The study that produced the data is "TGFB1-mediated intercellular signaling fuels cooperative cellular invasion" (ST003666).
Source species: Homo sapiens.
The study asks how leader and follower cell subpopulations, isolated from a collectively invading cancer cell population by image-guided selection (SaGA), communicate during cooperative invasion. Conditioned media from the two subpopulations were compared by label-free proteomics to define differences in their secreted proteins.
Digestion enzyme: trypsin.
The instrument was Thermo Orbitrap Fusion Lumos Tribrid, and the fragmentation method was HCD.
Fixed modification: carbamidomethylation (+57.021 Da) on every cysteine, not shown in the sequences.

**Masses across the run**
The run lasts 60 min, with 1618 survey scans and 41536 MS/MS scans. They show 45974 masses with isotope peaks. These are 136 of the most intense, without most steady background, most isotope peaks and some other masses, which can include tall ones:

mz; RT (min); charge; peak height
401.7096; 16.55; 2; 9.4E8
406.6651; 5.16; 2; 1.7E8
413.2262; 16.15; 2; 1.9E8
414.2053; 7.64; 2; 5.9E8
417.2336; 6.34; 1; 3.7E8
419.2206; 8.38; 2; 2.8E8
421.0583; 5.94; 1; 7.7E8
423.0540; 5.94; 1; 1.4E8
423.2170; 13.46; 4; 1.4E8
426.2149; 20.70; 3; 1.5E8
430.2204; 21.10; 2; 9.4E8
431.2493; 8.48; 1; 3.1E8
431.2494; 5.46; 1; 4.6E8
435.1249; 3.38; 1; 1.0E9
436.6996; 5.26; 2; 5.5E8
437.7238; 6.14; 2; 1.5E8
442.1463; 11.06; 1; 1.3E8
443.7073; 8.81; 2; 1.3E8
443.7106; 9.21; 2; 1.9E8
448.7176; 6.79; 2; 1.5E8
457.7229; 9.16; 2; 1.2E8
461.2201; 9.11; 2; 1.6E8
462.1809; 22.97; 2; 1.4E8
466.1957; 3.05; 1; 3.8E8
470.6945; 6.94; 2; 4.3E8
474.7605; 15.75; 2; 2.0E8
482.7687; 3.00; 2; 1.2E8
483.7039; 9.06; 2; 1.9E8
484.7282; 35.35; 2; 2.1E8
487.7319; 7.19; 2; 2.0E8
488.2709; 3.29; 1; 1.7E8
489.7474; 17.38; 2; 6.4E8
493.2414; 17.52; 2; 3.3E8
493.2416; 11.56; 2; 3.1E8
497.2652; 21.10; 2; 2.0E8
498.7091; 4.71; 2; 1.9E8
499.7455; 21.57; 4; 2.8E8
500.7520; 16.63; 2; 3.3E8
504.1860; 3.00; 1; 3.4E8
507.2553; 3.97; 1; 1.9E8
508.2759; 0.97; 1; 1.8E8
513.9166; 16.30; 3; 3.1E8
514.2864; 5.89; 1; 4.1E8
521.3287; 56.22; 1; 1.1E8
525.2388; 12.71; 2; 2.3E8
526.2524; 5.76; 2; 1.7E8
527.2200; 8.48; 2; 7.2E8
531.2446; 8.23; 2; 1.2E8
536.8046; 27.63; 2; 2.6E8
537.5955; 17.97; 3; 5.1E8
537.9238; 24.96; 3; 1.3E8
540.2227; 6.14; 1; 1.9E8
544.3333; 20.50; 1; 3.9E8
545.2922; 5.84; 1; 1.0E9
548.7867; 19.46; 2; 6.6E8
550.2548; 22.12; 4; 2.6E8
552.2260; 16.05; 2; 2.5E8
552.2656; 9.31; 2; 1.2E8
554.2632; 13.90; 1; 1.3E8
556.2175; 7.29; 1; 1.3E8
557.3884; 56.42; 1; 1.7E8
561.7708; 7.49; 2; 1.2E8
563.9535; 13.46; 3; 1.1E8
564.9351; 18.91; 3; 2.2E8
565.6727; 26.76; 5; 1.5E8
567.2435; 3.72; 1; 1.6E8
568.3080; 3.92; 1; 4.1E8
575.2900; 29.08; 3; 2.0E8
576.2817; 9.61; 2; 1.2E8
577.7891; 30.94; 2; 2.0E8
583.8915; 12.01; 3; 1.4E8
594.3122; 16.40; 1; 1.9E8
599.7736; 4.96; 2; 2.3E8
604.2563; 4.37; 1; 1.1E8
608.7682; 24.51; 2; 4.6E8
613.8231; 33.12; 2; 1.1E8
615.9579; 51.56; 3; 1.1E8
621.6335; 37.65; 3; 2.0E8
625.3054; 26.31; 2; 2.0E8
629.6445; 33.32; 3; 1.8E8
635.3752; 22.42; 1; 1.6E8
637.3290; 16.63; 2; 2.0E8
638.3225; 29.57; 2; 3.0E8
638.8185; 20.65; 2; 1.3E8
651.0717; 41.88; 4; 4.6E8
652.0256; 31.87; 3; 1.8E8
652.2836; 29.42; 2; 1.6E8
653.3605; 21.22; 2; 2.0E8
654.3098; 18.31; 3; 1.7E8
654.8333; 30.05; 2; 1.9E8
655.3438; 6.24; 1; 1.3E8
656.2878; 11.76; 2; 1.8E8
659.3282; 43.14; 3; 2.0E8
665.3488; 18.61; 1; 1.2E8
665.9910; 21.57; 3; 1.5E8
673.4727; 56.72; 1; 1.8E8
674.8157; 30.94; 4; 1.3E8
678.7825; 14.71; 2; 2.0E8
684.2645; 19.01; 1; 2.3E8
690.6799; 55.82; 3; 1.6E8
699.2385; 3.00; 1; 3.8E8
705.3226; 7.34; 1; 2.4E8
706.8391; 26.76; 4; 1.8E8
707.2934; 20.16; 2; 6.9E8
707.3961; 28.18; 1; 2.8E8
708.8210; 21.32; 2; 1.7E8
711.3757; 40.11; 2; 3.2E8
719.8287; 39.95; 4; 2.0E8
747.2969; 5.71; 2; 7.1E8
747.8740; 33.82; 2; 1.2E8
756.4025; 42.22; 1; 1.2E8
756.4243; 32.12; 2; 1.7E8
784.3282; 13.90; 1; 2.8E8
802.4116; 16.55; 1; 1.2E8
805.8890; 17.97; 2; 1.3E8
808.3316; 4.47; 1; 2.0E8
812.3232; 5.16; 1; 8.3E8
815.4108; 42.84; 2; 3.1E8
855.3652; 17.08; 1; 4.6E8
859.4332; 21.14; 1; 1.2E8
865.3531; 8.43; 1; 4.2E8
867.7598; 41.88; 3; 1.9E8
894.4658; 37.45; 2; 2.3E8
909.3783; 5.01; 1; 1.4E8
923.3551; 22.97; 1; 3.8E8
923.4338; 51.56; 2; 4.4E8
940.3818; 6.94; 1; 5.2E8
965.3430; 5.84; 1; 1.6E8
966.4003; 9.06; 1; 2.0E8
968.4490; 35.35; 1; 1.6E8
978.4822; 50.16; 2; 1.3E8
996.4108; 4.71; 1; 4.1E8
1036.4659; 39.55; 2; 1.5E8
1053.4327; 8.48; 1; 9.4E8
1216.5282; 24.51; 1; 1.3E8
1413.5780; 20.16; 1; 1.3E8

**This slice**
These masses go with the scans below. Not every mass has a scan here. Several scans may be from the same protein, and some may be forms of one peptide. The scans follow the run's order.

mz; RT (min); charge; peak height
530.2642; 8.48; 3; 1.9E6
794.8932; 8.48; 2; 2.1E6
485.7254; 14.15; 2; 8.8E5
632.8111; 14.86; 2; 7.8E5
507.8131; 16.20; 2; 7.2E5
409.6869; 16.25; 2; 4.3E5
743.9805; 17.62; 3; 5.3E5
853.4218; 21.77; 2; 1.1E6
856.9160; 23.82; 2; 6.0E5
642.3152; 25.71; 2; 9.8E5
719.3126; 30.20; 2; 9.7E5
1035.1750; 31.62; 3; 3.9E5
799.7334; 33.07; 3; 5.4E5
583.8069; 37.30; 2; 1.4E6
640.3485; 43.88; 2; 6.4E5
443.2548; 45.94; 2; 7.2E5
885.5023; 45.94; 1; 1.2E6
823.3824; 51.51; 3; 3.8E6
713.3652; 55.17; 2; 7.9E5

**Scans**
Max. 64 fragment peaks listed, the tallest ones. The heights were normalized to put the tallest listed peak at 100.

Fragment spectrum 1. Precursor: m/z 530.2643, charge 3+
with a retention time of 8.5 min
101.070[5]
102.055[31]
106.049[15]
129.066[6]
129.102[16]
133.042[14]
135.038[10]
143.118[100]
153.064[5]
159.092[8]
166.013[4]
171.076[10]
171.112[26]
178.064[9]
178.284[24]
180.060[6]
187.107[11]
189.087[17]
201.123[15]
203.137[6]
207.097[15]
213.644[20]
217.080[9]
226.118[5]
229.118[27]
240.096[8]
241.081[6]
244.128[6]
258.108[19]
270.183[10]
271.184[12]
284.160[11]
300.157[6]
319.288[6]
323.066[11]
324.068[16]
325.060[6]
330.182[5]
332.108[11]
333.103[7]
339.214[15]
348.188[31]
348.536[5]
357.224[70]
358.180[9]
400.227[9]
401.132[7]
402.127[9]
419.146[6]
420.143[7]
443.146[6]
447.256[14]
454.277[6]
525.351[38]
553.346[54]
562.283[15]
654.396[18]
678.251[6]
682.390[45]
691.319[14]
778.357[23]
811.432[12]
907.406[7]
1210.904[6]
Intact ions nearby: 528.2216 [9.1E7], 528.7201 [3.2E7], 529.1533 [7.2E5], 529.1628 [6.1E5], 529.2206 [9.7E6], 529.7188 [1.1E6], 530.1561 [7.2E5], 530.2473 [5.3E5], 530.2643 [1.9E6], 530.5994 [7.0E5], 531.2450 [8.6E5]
Annotated peaks: {"348.188": "y3 +SNK", "447.256": "y4 +V", "562.283": "y5 +D", "691.319": "y6 +E", "778.357": "y7 +S", "907.406": "y8 +E", "357.224": "b3 +RIS", "454.277": "b4 +P", "553.346": "b5 +V", "682.390": "b6 +E", "811.432": "b7 +E", "129.102": "y1-H2O", "244.128": "y2-NH3", "339.214": "b3-H2O", "525.351": "a5", "654.396": "a6", "284.160": "int(SPV)", "332.108": "int(SED)", "102.055": "immonium E"}
Suggested sequence: RISPVEESEDVSNK
Match confidence: 0.99
From: Syndecan-4 (SDC4, P31431)

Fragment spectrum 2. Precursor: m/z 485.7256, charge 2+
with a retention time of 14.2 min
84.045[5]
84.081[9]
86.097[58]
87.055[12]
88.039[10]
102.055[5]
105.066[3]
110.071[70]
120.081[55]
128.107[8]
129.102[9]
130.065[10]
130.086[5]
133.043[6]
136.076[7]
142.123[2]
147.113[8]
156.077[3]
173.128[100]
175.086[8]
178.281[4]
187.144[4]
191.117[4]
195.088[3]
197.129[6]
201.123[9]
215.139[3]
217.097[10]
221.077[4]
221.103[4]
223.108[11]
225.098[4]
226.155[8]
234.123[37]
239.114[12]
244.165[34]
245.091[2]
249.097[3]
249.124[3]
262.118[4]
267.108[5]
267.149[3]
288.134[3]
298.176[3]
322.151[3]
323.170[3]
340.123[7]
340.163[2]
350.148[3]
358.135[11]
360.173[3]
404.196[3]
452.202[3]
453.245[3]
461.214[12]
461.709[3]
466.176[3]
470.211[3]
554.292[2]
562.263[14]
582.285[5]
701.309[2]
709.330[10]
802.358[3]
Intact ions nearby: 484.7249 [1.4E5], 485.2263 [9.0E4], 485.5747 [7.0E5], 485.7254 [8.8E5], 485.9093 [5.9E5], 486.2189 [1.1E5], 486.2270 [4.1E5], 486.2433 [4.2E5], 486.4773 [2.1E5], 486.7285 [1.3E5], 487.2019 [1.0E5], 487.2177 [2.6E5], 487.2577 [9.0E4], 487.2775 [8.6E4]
Annotated peaks: {"147.113": "y1 +K", "244.165": "y2 +P", "404.196": "y3 +C", "461.214": "y4 +G", "562.263": "y5 +T", "709.330": "y6 +F", "262.118": "b2 +NF", "129.102": "y1-H2O", "130.086": "y1-NH3", "226.155": "y2-H2O", "245.091": "b2-NH3", "87.055": "a1", "234.123": "a2", "466.176": "int(FTGC)", "84.081": "immonium K-NH3", "120.081": "immonium F", "133.043": "immonium C(cam)"}
Suggested sequence: NFFTGCPK
Match confidence: 0.99
From: T-complex protein 1 subunit eta (CCT7, Q99832)

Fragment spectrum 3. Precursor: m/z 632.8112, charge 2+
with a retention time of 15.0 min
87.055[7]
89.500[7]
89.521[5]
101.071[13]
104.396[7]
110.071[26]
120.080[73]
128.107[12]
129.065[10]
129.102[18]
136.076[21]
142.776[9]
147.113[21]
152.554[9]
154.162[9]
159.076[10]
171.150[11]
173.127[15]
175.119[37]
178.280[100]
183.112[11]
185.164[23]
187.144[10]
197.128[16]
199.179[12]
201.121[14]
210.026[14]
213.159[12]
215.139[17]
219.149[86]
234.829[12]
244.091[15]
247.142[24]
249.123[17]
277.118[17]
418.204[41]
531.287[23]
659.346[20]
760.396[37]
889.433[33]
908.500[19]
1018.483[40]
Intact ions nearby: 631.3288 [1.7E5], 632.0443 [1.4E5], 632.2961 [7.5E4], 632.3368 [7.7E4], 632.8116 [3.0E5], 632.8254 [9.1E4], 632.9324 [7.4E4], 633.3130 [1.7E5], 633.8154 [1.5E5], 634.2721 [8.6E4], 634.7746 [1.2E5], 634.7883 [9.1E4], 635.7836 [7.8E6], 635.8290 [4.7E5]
Annotated peaks: {"175.119": "y1 +R", "418.204": "y4 +GGE", "531.287": "y5 +I", "659.346": "y6 +Q", "760.396": "y7 +T", "889.433": "y8 +E", "1018.483": "y9 +E", "247.142": "b2 +VF", "219.149": "a2", "244.091": "int(GGE)", "249.123": "int(FE-CO)", "277.118": "int(FE)", "101.071": "immonium Q", "120.080": "immonium F"}
Suggested sequence: VFEETQIGGER
Match confidence: 0.99
From: T-complex protein 1 subunit eta (CCT7, Q99832)

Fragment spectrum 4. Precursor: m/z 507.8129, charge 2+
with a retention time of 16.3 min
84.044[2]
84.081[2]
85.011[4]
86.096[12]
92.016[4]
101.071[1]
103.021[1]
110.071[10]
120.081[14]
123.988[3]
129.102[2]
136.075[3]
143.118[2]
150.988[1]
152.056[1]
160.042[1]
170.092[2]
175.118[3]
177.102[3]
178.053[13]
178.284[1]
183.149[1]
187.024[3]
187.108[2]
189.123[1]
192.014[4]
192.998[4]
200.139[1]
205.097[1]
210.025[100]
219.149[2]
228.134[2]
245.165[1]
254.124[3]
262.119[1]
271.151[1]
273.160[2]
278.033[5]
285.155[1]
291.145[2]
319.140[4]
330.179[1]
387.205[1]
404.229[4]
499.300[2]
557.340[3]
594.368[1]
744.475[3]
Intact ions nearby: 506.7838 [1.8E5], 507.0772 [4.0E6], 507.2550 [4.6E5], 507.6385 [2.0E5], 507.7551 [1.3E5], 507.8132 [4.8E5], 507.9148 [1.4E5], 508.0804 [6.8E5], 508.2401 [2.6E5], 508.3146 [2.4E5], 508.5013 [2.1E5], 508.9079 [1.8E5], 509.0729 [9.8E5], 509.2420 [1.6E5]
Annotated peaks: no assignments
Suggested sequence: not identified

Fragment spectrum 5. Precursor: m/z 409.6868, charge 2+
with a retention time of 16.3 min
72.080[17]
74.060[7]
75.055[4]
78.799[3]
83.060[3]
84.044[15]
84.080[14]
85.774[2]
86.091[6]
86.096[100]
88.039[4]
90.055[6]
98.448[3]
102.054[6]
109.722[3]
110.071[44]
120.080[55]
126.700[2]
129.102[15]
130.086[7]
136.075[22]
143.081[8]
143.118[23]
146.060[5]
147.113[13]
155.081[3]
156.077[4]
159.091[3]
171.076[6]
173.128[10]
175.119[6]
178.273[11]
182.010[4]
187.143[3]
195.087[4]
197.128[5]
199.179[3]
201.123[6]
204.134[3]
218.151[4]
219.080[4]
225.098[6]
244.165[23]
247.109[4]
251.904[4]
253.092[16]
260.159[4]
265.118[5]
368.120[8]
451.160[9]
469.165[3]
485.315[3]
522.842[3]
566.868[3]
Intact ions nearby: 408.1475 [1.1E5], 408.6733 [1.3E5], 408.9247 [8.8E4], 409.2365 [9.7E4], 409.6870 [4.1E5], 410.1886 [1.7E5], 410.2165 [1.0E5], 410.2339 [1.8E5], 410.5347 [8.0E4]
Annotated peaks: no assignments
Suggested sequence: no reliable match

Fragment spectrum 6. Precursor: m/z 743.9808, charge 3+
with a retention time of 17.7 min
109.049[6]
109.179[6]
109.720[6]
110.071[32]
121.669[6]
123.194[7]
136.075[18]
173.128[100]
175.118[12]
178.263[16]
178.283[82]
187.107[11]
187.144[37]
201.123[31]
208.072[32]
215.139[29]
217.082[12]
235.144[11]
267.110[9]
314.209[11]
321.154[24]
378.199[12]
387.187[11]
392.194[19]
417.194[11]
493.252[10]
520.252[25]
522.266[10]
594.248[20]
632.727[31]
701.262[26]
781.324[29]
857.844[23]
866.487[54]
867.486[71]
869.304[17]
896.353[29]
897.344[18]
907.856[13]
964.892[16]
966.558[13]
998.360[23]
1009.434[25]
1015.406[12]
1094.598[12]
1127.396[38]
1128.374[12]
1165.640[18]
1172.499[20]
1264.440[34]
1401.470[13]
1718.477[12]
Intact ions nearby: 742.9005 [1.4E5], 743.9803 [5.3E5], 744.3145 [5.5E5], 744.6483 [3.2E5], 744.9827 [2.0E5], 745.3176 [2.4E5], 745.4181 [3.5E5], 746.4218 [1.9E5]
Annotated peaks: {"175.118": "y1 +R", "594.248": "y4 +CVC", "869.304": "y6 +CD", "998.360": "y7 +E", "1127.396": "y8 +E", "1264.440": "y9 +H", "632.727": "y9++", "701.262": "y10++ +H", "857.844": "y13++ +ALE", "964.892": "y15++ +DV", "1015.406": "y16++ +T", "201.123": "b2 +SL", "417.194": "b4 +TD", "173.128": "a2", "387.187": "int(TDVA)", "110.071": "immonium H"}
Suggested sequence: SLTDVALEHHEECDCVCR
Match confidence: 0.99
From: Platelet-derived growth factor C (PDGFC, Q9NRA1)

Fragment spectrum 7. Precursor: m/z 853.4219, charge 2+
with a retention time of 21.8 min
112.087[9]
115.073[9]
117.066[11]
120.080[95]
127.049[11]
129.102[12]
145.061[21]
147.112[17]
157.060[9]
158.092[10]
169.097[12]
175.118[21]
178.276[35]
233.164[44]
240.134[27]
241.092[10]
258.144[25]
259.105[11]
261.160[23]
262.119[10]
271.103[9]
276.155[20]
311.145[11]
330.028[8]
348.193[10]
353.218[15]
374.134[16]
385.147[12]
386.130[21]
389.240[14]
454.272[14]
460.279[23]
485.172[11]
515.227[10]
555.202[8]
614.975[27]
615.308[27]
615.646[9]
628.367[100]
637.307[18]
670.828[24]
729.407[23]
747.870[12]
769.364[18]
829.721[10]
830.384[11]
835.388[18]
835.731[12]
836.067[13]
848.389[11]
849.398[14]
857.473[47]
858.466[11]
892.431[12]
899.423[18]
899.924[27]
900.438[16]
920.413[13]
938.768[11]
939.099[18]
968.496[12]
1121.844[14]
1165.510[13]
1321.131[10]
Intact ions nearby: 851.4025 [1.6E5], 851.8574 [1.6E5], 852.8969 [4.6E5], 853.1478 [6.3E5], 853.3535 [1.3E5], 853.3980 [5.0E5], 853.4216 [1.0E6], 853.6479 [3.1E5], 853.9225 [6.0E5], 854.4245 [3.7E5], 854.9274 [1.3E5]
Annotated peaks: {"147.112": "y1 +K", "276.155": "y2 +E", "389.240": "y3 +I", "460.279": "y4 +A", "628.367": "y6 +PA", "729.407": "y7 +T", "857.473": "y9 +GA", "261.160": "b2 +LF", "348.193": "b3 +S", "129.102": "y1-H2O", "258.144": "y2-H2O", "968.496": "y10-NH3", "670.828": "y14-H2O++", "233.164": "a2", "240.134": "int(PAA)", "241.092": "int(GNS-H2O)", "259.105": "int(GNS)", "353.218": "int(PAAI)", "374.134": "int(SDGN)", "120.080": "immonium F"}
Suggested sequence: LFSDGNSQGATPAAIEK
Match confidence: 0.99
From: Collagen alpha-1(VI) chain (COL6A1, P12109)

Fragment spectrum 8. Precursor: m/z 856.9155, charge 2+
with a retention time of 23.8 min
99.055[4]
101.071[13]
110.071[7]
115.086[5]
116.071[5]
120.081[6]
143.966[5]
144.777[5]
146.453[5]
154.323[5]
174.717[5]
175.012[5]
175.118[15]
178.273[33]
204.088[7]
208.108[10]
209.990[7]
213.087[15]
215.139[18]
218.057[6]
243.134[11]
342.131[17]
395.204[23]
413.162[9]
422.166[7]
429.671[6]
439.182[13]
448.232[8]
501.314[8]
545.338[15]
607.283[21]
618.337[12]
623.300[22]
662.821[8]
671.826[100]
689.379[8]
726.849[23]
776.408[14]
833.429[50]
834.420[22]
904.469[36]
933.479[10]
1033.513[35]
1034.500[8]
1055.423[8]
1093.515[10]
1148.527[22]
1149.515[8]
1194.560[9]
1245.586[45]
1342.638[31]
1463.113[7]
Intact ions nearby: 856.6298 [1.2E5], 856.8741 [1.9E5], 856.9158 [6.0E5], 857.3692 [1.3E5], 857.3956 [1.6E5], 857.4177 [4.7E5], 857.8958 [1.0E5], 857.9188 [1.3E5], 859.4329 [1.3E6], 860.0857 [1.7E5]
Annotated peaks: {"175.118": "y1 +R", "448.232": "y3 +CL", "618.337": "y5 +AV", "689.379": "y6 +A", "776.408": "y7 +S", "833.429": "y8 +G", "904.469": "y9 +A", "1033.513": "y10 +E", "1148.527": "y11 +D", "1245.586": "y12 +P", "623.300": "y12++", "1342.638": "y13 +P", "671.826": "y13++", "243.134": "b2 +LE", "662.821": "y13-H2O++", "726.849": "y14-H2O++", "1149.515": "b12-NH3", "215.139": "a2", "213.087": "int(PD)", "342.131": "int(PDE)", "439.182": "int(PPDE)", "101.071": "immonium Q"}
Suggested sequence: LEQPPDEAGSAAVCLR
Match confidence: 0.99
From: Fascin (FSCN1, Q16658)

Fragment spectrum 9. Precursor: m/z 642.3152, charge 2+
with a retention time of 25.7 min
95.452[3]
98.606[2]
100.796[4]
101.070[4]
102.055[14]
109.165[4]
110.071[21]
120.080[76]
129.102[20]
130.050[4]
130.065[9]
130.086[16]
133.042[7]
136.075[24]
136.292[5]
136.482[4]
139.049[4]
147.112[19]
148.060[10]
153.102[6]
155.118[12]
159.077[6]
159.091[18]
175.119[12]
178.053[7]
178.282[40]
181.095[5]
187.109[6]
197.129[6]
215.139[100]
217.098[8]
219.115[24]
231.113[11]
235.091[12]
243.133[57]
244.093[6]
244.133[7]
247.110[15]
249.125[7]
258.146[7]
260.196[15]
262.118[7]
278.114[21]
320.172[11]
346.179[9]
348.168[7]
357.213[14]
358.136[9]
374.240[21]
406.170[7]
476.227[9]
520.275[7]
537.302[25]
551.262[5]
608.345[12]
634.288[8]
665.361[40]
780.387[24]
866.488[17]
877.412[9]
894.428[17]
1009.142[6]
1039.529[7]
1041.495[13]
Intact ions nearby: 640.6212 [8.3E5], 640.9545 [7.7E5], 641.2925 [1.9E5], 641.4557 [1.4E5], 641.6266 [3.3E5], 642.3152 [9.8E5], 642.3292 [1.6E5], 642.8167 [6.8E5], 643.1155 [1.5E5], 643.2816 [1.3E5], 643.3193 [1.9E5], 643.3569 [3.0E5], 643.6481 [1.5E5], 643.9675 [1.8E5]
Annotated peaks: {"147.112": "y1 +K", "260.196": "y2 +I", "374.240": "y3 +N", "537.302": "y4 +Y", "608.345": "y5 +A", "665.361": "y6 +G", "780.387": "y7 +D", "894.428": "y8 +N", "1041.495": "y9 +F", "243.133": "b2 +LE", "129.102": "y1-H2O", "130.086": "y1-NH3", "357.213": "y3-NH3", "520.275": "y4-NH3", "215.139": "a2", "244.093": "int(DGA)", "262.118": "int(FN)", "278.114": "int(YN)", "358.136": "int(NDGA)", "406.170": "int(GAYN)", "102.055": "immonium E", "120.080": "immonium F", "136.075": "immonium Y"}
Suggested sequence: LEFNDGAYNIK
Match confidence: 0.99
From: Fascin (FSCN1, Q16658)

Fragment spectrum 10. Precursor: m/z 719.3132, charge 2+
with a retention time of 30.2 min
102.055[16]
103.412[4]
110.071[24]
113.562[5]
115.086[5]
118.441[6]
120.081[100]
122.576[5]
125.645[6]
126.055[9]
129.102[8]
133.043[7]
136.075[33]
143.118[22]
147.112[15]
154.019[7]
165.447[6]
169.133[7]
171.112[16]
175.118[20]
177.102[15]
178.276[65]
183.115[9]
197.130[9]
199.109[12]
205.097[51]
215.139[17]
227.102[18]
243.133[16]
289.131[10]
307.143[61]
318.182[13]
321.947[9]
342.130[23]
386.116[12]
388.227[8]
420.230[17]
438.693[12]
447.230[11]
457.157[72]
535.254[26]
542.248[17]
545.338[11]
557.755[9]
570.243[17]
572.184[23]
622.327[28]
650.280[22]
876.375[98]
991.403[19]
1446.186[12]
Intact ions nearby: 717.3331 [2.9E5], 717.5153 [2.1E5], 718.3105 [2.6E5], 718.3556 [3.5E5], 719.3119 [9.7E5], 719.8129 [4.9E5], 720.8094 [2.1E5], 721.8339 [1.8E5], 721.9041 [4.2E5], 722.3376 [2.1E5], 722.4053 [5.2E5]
Annotated peaks: {"147.112": "y1 +K", "307.143": "y2 +C", "420.230": "y3 +I", "535.254": "y4 +D", "650.280": "y5 +D", "876.375": "y7 +PE", "438.693": "y7++", "991.403": "y8 +D", "205.097": "b2 +FG", "318.182": "b3 +L", "447.230": "b4 +E", "129.102": "y1-H2O", "289.131": "y2-H2O", "177.102": "a2", "143.118": "int(GL-CO)", "171.112": "int(GL)", "199.109": "int(PE-CO)", "215.139": "int(LE-CO)", "227.102": "int(PE)", "243.133": "int(LE)", "342.130": "int(EDP)", "457.157": "int(DPED)", "570.243": "int(PEDDI)", "102.055": "immonium E", "120.081": "immonium F", "133.043": "immonium C(cam)"}
Suggested sequence: FGLEDPEDDICK
Match confidence: 0.99
From: Platelet-derived growth factor C (PDGFC, Q9NRA1)

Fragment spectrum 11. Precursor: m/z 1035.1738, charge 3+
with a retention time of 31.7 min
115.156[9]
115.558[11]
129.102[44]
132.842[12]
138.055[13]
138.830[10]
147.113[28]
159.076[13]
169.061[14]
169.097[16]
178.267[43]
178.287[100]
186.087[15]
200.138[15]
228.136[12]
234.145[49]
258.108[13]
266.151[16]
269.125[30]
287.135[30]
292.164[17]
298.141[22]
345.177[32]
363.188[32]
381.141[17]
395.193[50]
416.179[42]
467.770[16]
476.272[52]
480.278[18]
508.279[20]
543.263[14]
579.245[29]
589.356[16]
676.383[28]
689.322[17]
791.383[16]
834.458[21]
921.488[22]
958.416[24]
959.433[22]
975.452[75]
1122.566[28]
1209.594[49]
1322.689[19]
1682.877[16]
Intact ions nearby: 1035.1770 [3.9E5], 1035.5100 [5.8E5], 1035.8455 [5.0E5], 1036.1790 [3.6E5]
Annotated peaks: {"147.113": "y1 +K", "234.145": "y2 +S", "363.188": "y3 +E", "476.272": "y4 +L", "589.356": "y5 +I", "676.383": "y6 +S", "834.458": "y8 +SA", "921.488": "y9 +S", "1122.566": "y11 +SN", "1209.594": "y12 +S", "1322.689": "y13 +I", "159.076": "b2 +TG", "287.135": "b3 +Q", "416.179": "b4 +E", "579.245": "b5 +Y", "975.452": "b9", "129.102": "y1-H2O", "345.177": "y3-H2O", "269.125": "b3-H2O", "689.322": "b6-H2O", "958.416": "b9-NH3", "169.097": "int(PA)", "186.087": "int(GQ)", "200.138": "int(NI-CO)", "228.136": "int(NI)", "258.108": "int(QE)", "266.151": "int(PPA)", "292.164": "int(YK)", "298.141": "int(PAE)", "395.193": "int(PPAE)", "508.279": "int(PPAEI)"}
Suggested sequence: TGQEYKPGNPPAEIGQNISSNSSASILESK
Match confidence: 0.99
From: Bifunctional glutamate/proline--tRNA ligase (EPRS1, P07814)

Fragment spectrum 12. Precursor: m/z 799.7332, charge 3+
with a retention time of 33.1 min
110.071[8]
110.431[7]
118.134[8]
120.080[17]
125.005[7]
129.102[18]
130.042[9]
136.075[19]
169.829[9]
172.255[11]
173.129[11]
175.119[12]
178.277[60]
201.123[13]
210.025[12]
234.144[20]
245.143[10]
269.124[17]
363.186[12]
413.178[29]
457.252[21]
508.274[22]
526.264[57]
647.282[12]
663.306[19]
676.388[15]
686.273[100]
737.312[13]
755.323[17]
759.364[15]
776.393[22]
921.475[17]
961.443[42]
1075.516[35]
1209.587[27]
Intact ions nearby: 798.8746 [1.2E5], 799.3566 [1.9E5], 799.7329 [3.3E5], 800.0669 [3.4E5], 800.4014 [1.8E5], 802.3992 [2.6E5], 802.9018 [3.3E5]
Relative to scan 11, the neutral mass is about 706.32 Da lighter. The peaks in common include that scan's y2, y3, y6, y9 and y12. Shifted by that mass: scan 11's b9 to 269.124 (b3 here).
Annotated peaks: {"234.144": "y2 +SK", "363.186": "y3 +E", "676.388": "y6 +SIL", "921.475": "y9 +SSA", "1209.587": "y12 +SSN", "269.124": "b3 +PGN", "663.306": "b7", "776.393": "b8 +I", "1075.516": "b11 +GQN", "129.102": "y1-H2O", "759.364": "b8-NH3", "508.274": "int(PPAEI)"}
Suggested sequence: PGNPPAEIGQNISSNSSASILESK
Match confidence: 0.90
From: Bifunctional glutamate/proline--tRNA ligase (EPRS1, P07814)

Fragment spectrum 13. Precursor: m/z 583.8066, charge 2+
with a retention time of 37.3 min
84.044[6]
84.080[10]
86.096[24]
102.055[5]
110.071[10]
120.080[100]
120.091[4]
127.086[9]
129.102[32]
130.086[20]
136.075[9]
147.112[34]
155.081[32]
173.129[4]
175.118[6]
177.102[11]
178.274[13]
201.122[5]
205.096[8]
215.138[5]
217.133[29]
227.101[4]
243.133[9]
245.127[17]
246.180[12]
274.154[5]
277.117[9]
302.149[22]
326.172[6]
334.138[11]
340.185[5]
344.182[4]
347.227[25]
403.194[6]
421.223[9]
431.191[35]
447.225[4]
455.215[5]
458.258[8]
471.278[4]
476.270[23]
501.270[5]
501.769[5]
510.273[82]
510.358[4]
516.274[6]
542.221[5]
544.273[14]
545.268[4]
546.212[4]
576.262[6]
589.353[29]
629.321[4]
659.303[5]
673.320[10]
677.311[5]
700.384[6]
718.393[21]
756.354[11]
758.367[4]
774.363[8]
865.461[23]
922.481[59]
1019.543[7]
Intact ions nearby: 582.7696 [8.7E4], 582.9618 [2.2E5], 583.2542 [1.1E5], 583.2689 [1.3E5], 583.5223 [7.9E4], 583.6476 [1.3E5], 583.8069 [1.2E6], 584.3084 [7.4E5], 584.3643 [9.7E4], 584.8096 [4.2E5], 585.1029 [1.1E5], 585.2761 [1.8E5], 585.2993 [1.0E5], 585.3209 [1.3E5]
Annotated peaks: {"147.112": "y1 +K", "246.180": "y2 +V", "347.227": "y3 +T", "476.270": "y4 +E", "589.353": "y5 +I", "718.393": "y6 +E", "865.461": "y7 +F", "922.481": "y8 +G", "1019.543": "y9 +P", "510.273": "y9++", "245.127": "b2 +FP", "302.149": "b3 +G", "129.102": "y1-H2O", "130.086": "y1-NH3", "458.258": "y4-H2O", "700.384": "y6-H2O", "501.270": "y9-H2O++", "217.133": "a2", "274.154": "a3", "127.086": "int(PG-CO)", "155.081": "int(PG)", "173.129": "int(TV-CO)", "177.102": "int(GF-CO)", "201.122": "int(TV)", "205.096": "int(GF)", "215.138": "int(EI-CO)", "243.133": "int(EI)", "277.117": "int(FE)", "326.172": "int(IET-H2O)", "334.138": "int(GFE)", "344.182": "int(IET)", "431.191": "int(PGFE)", "447.225": "int(GFEI)", "544.273": "int(PGFEI)", "673.320": "int(PGFEIE)", "84.044": "immonium E-H2O", "84.080": "immonium K-NH3", "86.096": "immonium L/I", "102.055": "immonium E", "120.080": "immonium F", "501.769": "y9-H2O++ 13C"}
Suggested sequence: FPGFEIETVK
Match confidence: 0.99
From: Asparagine synthetase [glutamine-hydrolyzing] (ASNS, P08243)

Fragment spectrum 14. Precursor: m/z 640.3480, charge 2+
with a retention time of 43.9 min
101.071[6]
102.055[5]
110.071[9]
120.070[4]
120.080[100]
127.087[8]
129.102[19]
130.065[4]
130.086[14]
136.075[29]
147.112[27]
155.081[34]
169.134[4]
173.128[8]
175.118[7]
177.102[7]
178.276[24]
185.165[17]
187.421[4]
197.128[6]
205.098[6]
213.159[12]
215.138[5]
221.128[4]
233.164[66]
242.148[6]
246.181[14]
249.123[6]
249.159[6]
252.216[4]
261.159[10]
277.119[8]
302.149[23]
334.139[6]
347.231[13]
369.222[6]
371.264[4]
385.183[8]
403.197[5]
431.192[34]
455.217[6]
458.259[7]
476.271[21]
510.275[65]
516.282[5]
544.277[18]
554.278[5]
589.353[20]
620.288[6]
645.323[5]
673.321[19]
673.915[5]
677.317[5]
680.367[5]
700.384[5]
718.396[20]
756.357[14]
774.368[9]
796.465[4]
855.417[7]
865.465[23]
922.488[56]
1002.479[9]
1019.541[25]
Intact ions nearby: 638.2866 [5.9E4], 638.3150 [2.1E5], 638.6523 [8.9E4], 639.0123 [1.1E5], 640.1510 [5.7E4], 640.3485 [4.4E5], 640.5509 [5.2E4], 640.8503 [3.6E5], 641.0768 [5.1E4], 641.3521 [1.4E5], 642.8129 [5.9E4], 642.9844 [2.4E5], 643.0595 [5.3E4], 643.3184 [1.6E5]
Against scan 13, this peptide measures about 113.08 Da heavier. Shared peaks include that scan's y3, y4, y5, y6, y7, y8, y9 and y9++.
Annotated peaks: {"147.112": "y1 +K", "246.181": "y2 +V", "347.231": "y3 +T", "476.271": "y4 +E", "589.353": "y5 +I", "718.396": "y6 +E", "865.465": "y7 +F", "922.488": "y8 +G", "1019.541": "y9 +P", "510.275": "y9++", "261.159": "b2 +LF", "129.102": "y1-H2O", "130.086": "y1-NH3", "458.259": "y4-H2O", "700.384": "y6-H2O", "233.164": "a2", "127.087": "int(PG-CO)", "155.081": "int(PG)", "177.102": "int(GF-CO)", "205.098": "int(GF)", "249.123": "int(FE-CO)", "277.119": "int(FE)", "302.149": "int(FPG)", "334.139": "int(GFE)", "431.192": "int(PGFE)", "544.277": "int(PGFEI)", "673.321": "int(PGFEIE)", "102.055": "immonium E", "120.080": "immonium F"}
Suggested sequence: LFPGFEIETVK
Match confidence: 0.99
From: Asparagine synthetase [glutamine-hydrolyzing] (ASNS, P08243)

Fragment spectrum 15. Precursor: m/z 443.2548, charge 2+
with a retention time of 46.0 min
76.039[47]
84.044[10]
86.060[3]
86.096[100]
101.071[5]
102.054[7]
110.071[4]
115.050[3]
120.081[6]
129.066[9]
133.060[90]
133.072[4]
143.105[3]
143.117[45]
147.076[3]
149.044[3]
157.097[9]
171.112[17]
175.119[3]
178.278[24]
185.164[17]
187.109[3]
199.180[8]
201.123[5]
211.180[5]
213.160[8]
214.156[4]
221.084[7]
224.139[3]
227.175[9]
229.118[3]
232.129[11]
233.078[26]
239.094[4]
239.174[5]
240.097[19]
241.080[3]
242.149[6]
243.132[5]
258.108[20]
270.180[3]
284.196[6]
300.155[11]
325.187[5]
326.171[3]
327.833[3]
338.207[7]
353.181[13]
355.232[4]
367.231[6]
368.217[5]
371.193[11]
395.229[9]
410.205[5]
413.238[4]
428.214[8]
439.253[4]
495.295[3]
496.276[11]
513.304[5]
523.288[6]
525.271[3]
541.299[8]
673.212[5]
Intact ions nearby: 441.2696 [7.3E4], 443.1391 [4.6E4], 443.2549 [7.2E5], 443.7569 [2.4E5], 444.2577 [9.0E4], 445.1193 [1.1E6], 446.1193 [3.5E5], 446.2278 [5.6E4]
Annotated peaks: {"76.039": "y1 +G", "133.060": "y2 +G", "232.129": "y3 +V", "171.112": "b2 +GL", "300.155": "b3 +E", "428.214": "b4 +Q", "541.299": "b5 +L", "115.050": "y2-H2O", "410.205": "b4-H2O", "523.288": "b5-H2O", "143.117": "a2", "513.304": "a5", "157.097": "int(VG)", "185.164": "int(LV-CO)", "199.180": "int(LL-CO)", "213.160": "int(LV)", "214.156": "int(QL-CO)", "227.175": "int(LL)", "240.097": "int(EQ-H2O)", "242.149": "int(QL)", "243.132": "int(LE)", "258.108": "int(EQ)", "270.180": "int(LVG)", "353.181": "int(LEQ-H2O)", "355.232": "int(QLL)", "371.193": "int(LEQ)", "84.044": "immonium E-H2O", "86.096": "immonium L/I", "101.071": "immonium Q", "102.054": "immonium E"}
Suggested sequence: GLEQLLVGG
Match confidence: 0.99
From: Collagen alpha-1(VI) chain (COL6A1, P12109)

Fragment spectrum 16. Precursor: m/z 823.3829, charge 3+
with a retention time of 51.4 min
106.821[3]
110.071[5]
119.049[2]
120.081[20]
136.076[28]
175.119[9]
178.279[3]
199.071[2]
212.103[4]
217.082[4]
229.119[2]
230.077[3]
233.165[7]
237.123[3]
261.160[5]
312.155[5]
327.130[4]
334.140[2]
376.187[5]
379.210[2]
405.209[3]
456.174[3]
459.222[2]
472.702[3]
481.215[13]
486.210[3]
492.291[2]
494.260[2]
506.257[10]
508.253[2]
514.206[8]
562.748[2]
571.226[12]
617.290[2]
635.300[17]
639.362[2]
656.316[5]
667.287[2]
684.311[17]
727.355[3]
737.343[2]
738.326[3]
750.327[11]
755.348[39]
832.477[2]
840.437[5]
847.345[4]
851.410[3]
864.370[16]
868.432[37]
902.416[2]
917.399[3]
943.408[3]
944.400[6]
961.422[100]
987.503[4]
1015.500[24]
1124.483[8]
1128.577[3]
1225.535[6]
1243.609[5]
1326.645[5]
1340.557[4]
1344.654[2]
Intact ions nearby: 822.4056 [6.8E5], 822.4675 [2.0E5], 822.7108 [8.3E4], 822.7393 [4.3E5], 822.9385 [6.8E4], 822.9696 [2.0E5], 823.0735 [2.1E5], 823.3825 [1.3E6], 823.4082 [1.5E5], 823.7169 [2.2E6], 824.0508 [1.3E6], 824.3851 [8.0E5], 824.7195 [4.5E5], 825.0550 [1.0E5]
Annotated peaks: {"175.119": "y1 +R", "405.209": "y3 +TE", "506.257": "y4 +T", "635.300": "y5 +E", "750.327": "y6 +D", "864.370": "y7 +N", "961.422": "y8 +P", "481.215": "y8++", "1124.483": "y9 +Y", "562.748": "y9++", "1225.535": "y10 +T", "1340.557": "y11 +D", "230.077": "b2 +DN", "514.206": "b4 +FH", "571.226": "b5 +G", "684.311": "b6 +L", "755.348": "b7 +A", "868.432": "b8 +I", "1015.500": "b9 +F", "508.253": "b9++", "1128.577": "b10 +L", "1243.609": "b11 +D", "1344.654": "b12 +T", "617.290": "y5-H2O", "847.345": "y7-NH3", "943.408": "y8-H2O", "944.400": "y8-NH3", "472.702": "y8-NH3++", "667.287": "b6-NH3", "737.343": "b7-H2O", "738.326": "b7-NH3", "851.410": "b8-NH3", "1326.645": "b12-H2O", "486.210": "a4", "656.316": "a6", "727.355": "a7", "840.437": "a8", "987.503": "a9", "199.071": "int(DT-H2O)", "212.103": "int(PN)", "217.082": "int(DT)", "229.119": "int(LD)", "233.165": "int(IF-CO)", "261.160": "int(IF)", "327.130": "int(PND)", "376.187": "int(FLD)", "379.210": "int(HGLA)", "456.174": "int(PNDE)", "110.071": "immonium H", "120.081": "immonium F", "136.076": "immonium Y"}
Suggested sequence: DNFHGLAIFLDTYPNDETTER
Match confidence: 0.99
From: Vesicular integral-membrane protein VIP36 (LMAN2, Q12907)

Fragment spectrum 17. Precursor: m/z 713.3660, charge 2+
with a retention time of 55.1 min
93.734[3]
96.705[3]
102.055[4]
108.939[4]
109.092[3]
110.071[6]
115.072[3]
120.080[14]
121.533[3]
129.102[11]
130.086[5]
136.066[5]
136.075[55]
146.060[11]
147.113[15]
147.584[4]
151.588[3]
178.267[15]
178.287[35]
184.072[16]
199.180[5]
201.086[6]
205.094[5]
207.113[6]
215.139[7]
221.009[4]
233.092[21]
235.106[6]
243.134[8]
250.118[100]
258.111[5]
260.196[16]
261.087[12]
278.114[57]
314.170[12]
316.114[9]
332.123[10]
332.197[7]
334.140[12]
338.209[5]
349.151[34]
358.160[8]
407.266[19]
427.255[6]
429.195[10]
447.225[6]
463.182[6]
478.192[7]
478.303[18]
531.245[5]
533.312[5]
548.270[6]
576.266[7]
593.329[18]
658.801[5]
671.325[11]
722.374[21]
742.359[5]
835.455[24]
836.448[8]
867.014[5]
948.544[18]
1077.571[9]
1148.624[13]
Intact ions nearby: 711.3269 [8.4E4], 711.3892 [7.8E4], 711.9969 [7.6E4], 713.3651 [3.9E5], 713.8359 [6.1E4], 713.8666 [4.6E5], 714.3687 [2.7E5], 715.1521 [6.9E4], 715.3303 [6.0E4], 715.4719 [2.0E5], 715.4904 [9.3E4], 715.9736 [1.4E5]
Annotated peaks: {"147.113": "y1 +K", "260.196": "y2 +L", "407.266": "y3 +F", "478.303": "y4 +A", "593.329": "y5 +D", "722.374": "y6 +E", "835.455": "y7 +L", "948.544": "y8 +L", "1077.571": "y9 +E", "1148.624": "y10 +A", "278.114": "b2 +NY", "349.151": "b3 +A", "478.192": "b4 +E", "129.102": "y1-H2O", "130.086": "y1-NH3", "261.087": "b2-NH3", "332.123": "b3-NH3", "250.118": "a2", "201.086": "int(AE)", "207.113": "int(YA-CO)", "215.139": "int(EL-CO)", "235.106": "int(YA)", "243.134": "int(EL)", "314.170": "int(AEL)", "316.114": "int(EDA)", "332.197": "int(AFL)", "334.140": "int(DAF)", "358.160": "int(LED)", "427.255": "int(AELL)", "429.195": "int(LEDA)", "447.225": "int(DAFL)", "463.182": "int(EDAF)", "102.055": "immonium E", "120.080": "immonium F", "136.075": "immonium Y"}
Suggested sequence: NYAELLEDAFLK
Match confidence: 0.99
From: Collagen alpha-1(VI) chain (COL6A1, P12109)

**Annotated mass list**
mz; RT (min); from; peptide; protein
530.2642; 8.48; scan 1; RISPVEESEDVSNK; SDC4
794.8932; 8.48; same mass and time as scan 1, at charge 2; RISPVEESEDVSNK; SDC4
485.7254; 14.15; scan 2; NFFTGCPK; CCT7
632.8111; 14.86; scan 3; VFEETQIGGER; CCT7
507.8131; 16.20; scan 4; no label; -
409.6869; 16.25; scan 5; no label; -
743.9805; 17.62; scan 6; SLTDVALEHHEECDCVCR; PDGFC
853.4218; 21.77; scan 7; LFSDGNSQGATPAAIEK; COL6A1
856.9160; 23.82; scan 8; LEQPPDEAGSAAVCLR; FSCN1
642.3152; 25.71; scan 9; LEFNDGAYNIK; FSCN1
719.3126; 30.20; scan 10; FGLEDPEDDICK; PDGFC
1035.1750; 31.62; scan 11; TGQEYKPGNPPAEIGQNISSNSSASILESK; EPRS1
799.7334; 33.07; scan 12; PGNPPAEIGQNISSNSSASILESK; EPRS1
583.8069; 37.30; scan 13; FPGFEIETVK; ASNS
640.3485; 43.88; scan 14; LFPGFEIETVK; ASNS
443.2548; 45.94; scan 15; GLEQLLVGG; COL6A1
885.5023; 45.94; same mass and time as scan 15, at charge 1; GLEQLLVGG; COL6A1
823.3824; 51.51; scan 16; DNFHGLAIFLDTYPNDETTER; LMAN2
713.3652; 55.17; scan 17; NYAELLEDAFLK; COL6A1

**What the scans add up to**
- Scans 2 and 3: 2 peptides of T-complex protein 1 subunit eta (CCT7, Q99832). These scans cover residues 347-357 and 359-366 of its 543 residues.
- Scans 6 and 10: 2 peptides of Platelet-derived growth factor C (PDGFC, Q9NRA1). These scans cover residues 94-105 and 323-340 of its 345 residues.
- Scans 7, 15 and 17: 3 peptides of Collagen alpha-1(VI) chain (COL6A1, P12109). These scans cover residues 136-144, 792-803 and 941-957 of its 1028 residues.
- Scans 8 and 9: 2 peptides of Fascin (FSCN1, Q16658). These scans cover residues 48-63 and 416-426 of its 493 residues.
- Scans 11 and 12: 2 peptides of Bifunctional glutamate/proline--tRNA ligase (EPRS1, P07814). These scans cover residues 795-824 of its 1512 residues.
- Scans 13 and 14: 2 peptides of Asparagine synthetase [glutamine-hydrolyzing] (ASNS, P08243). These scans cover residues 222-232 of its 561 residues.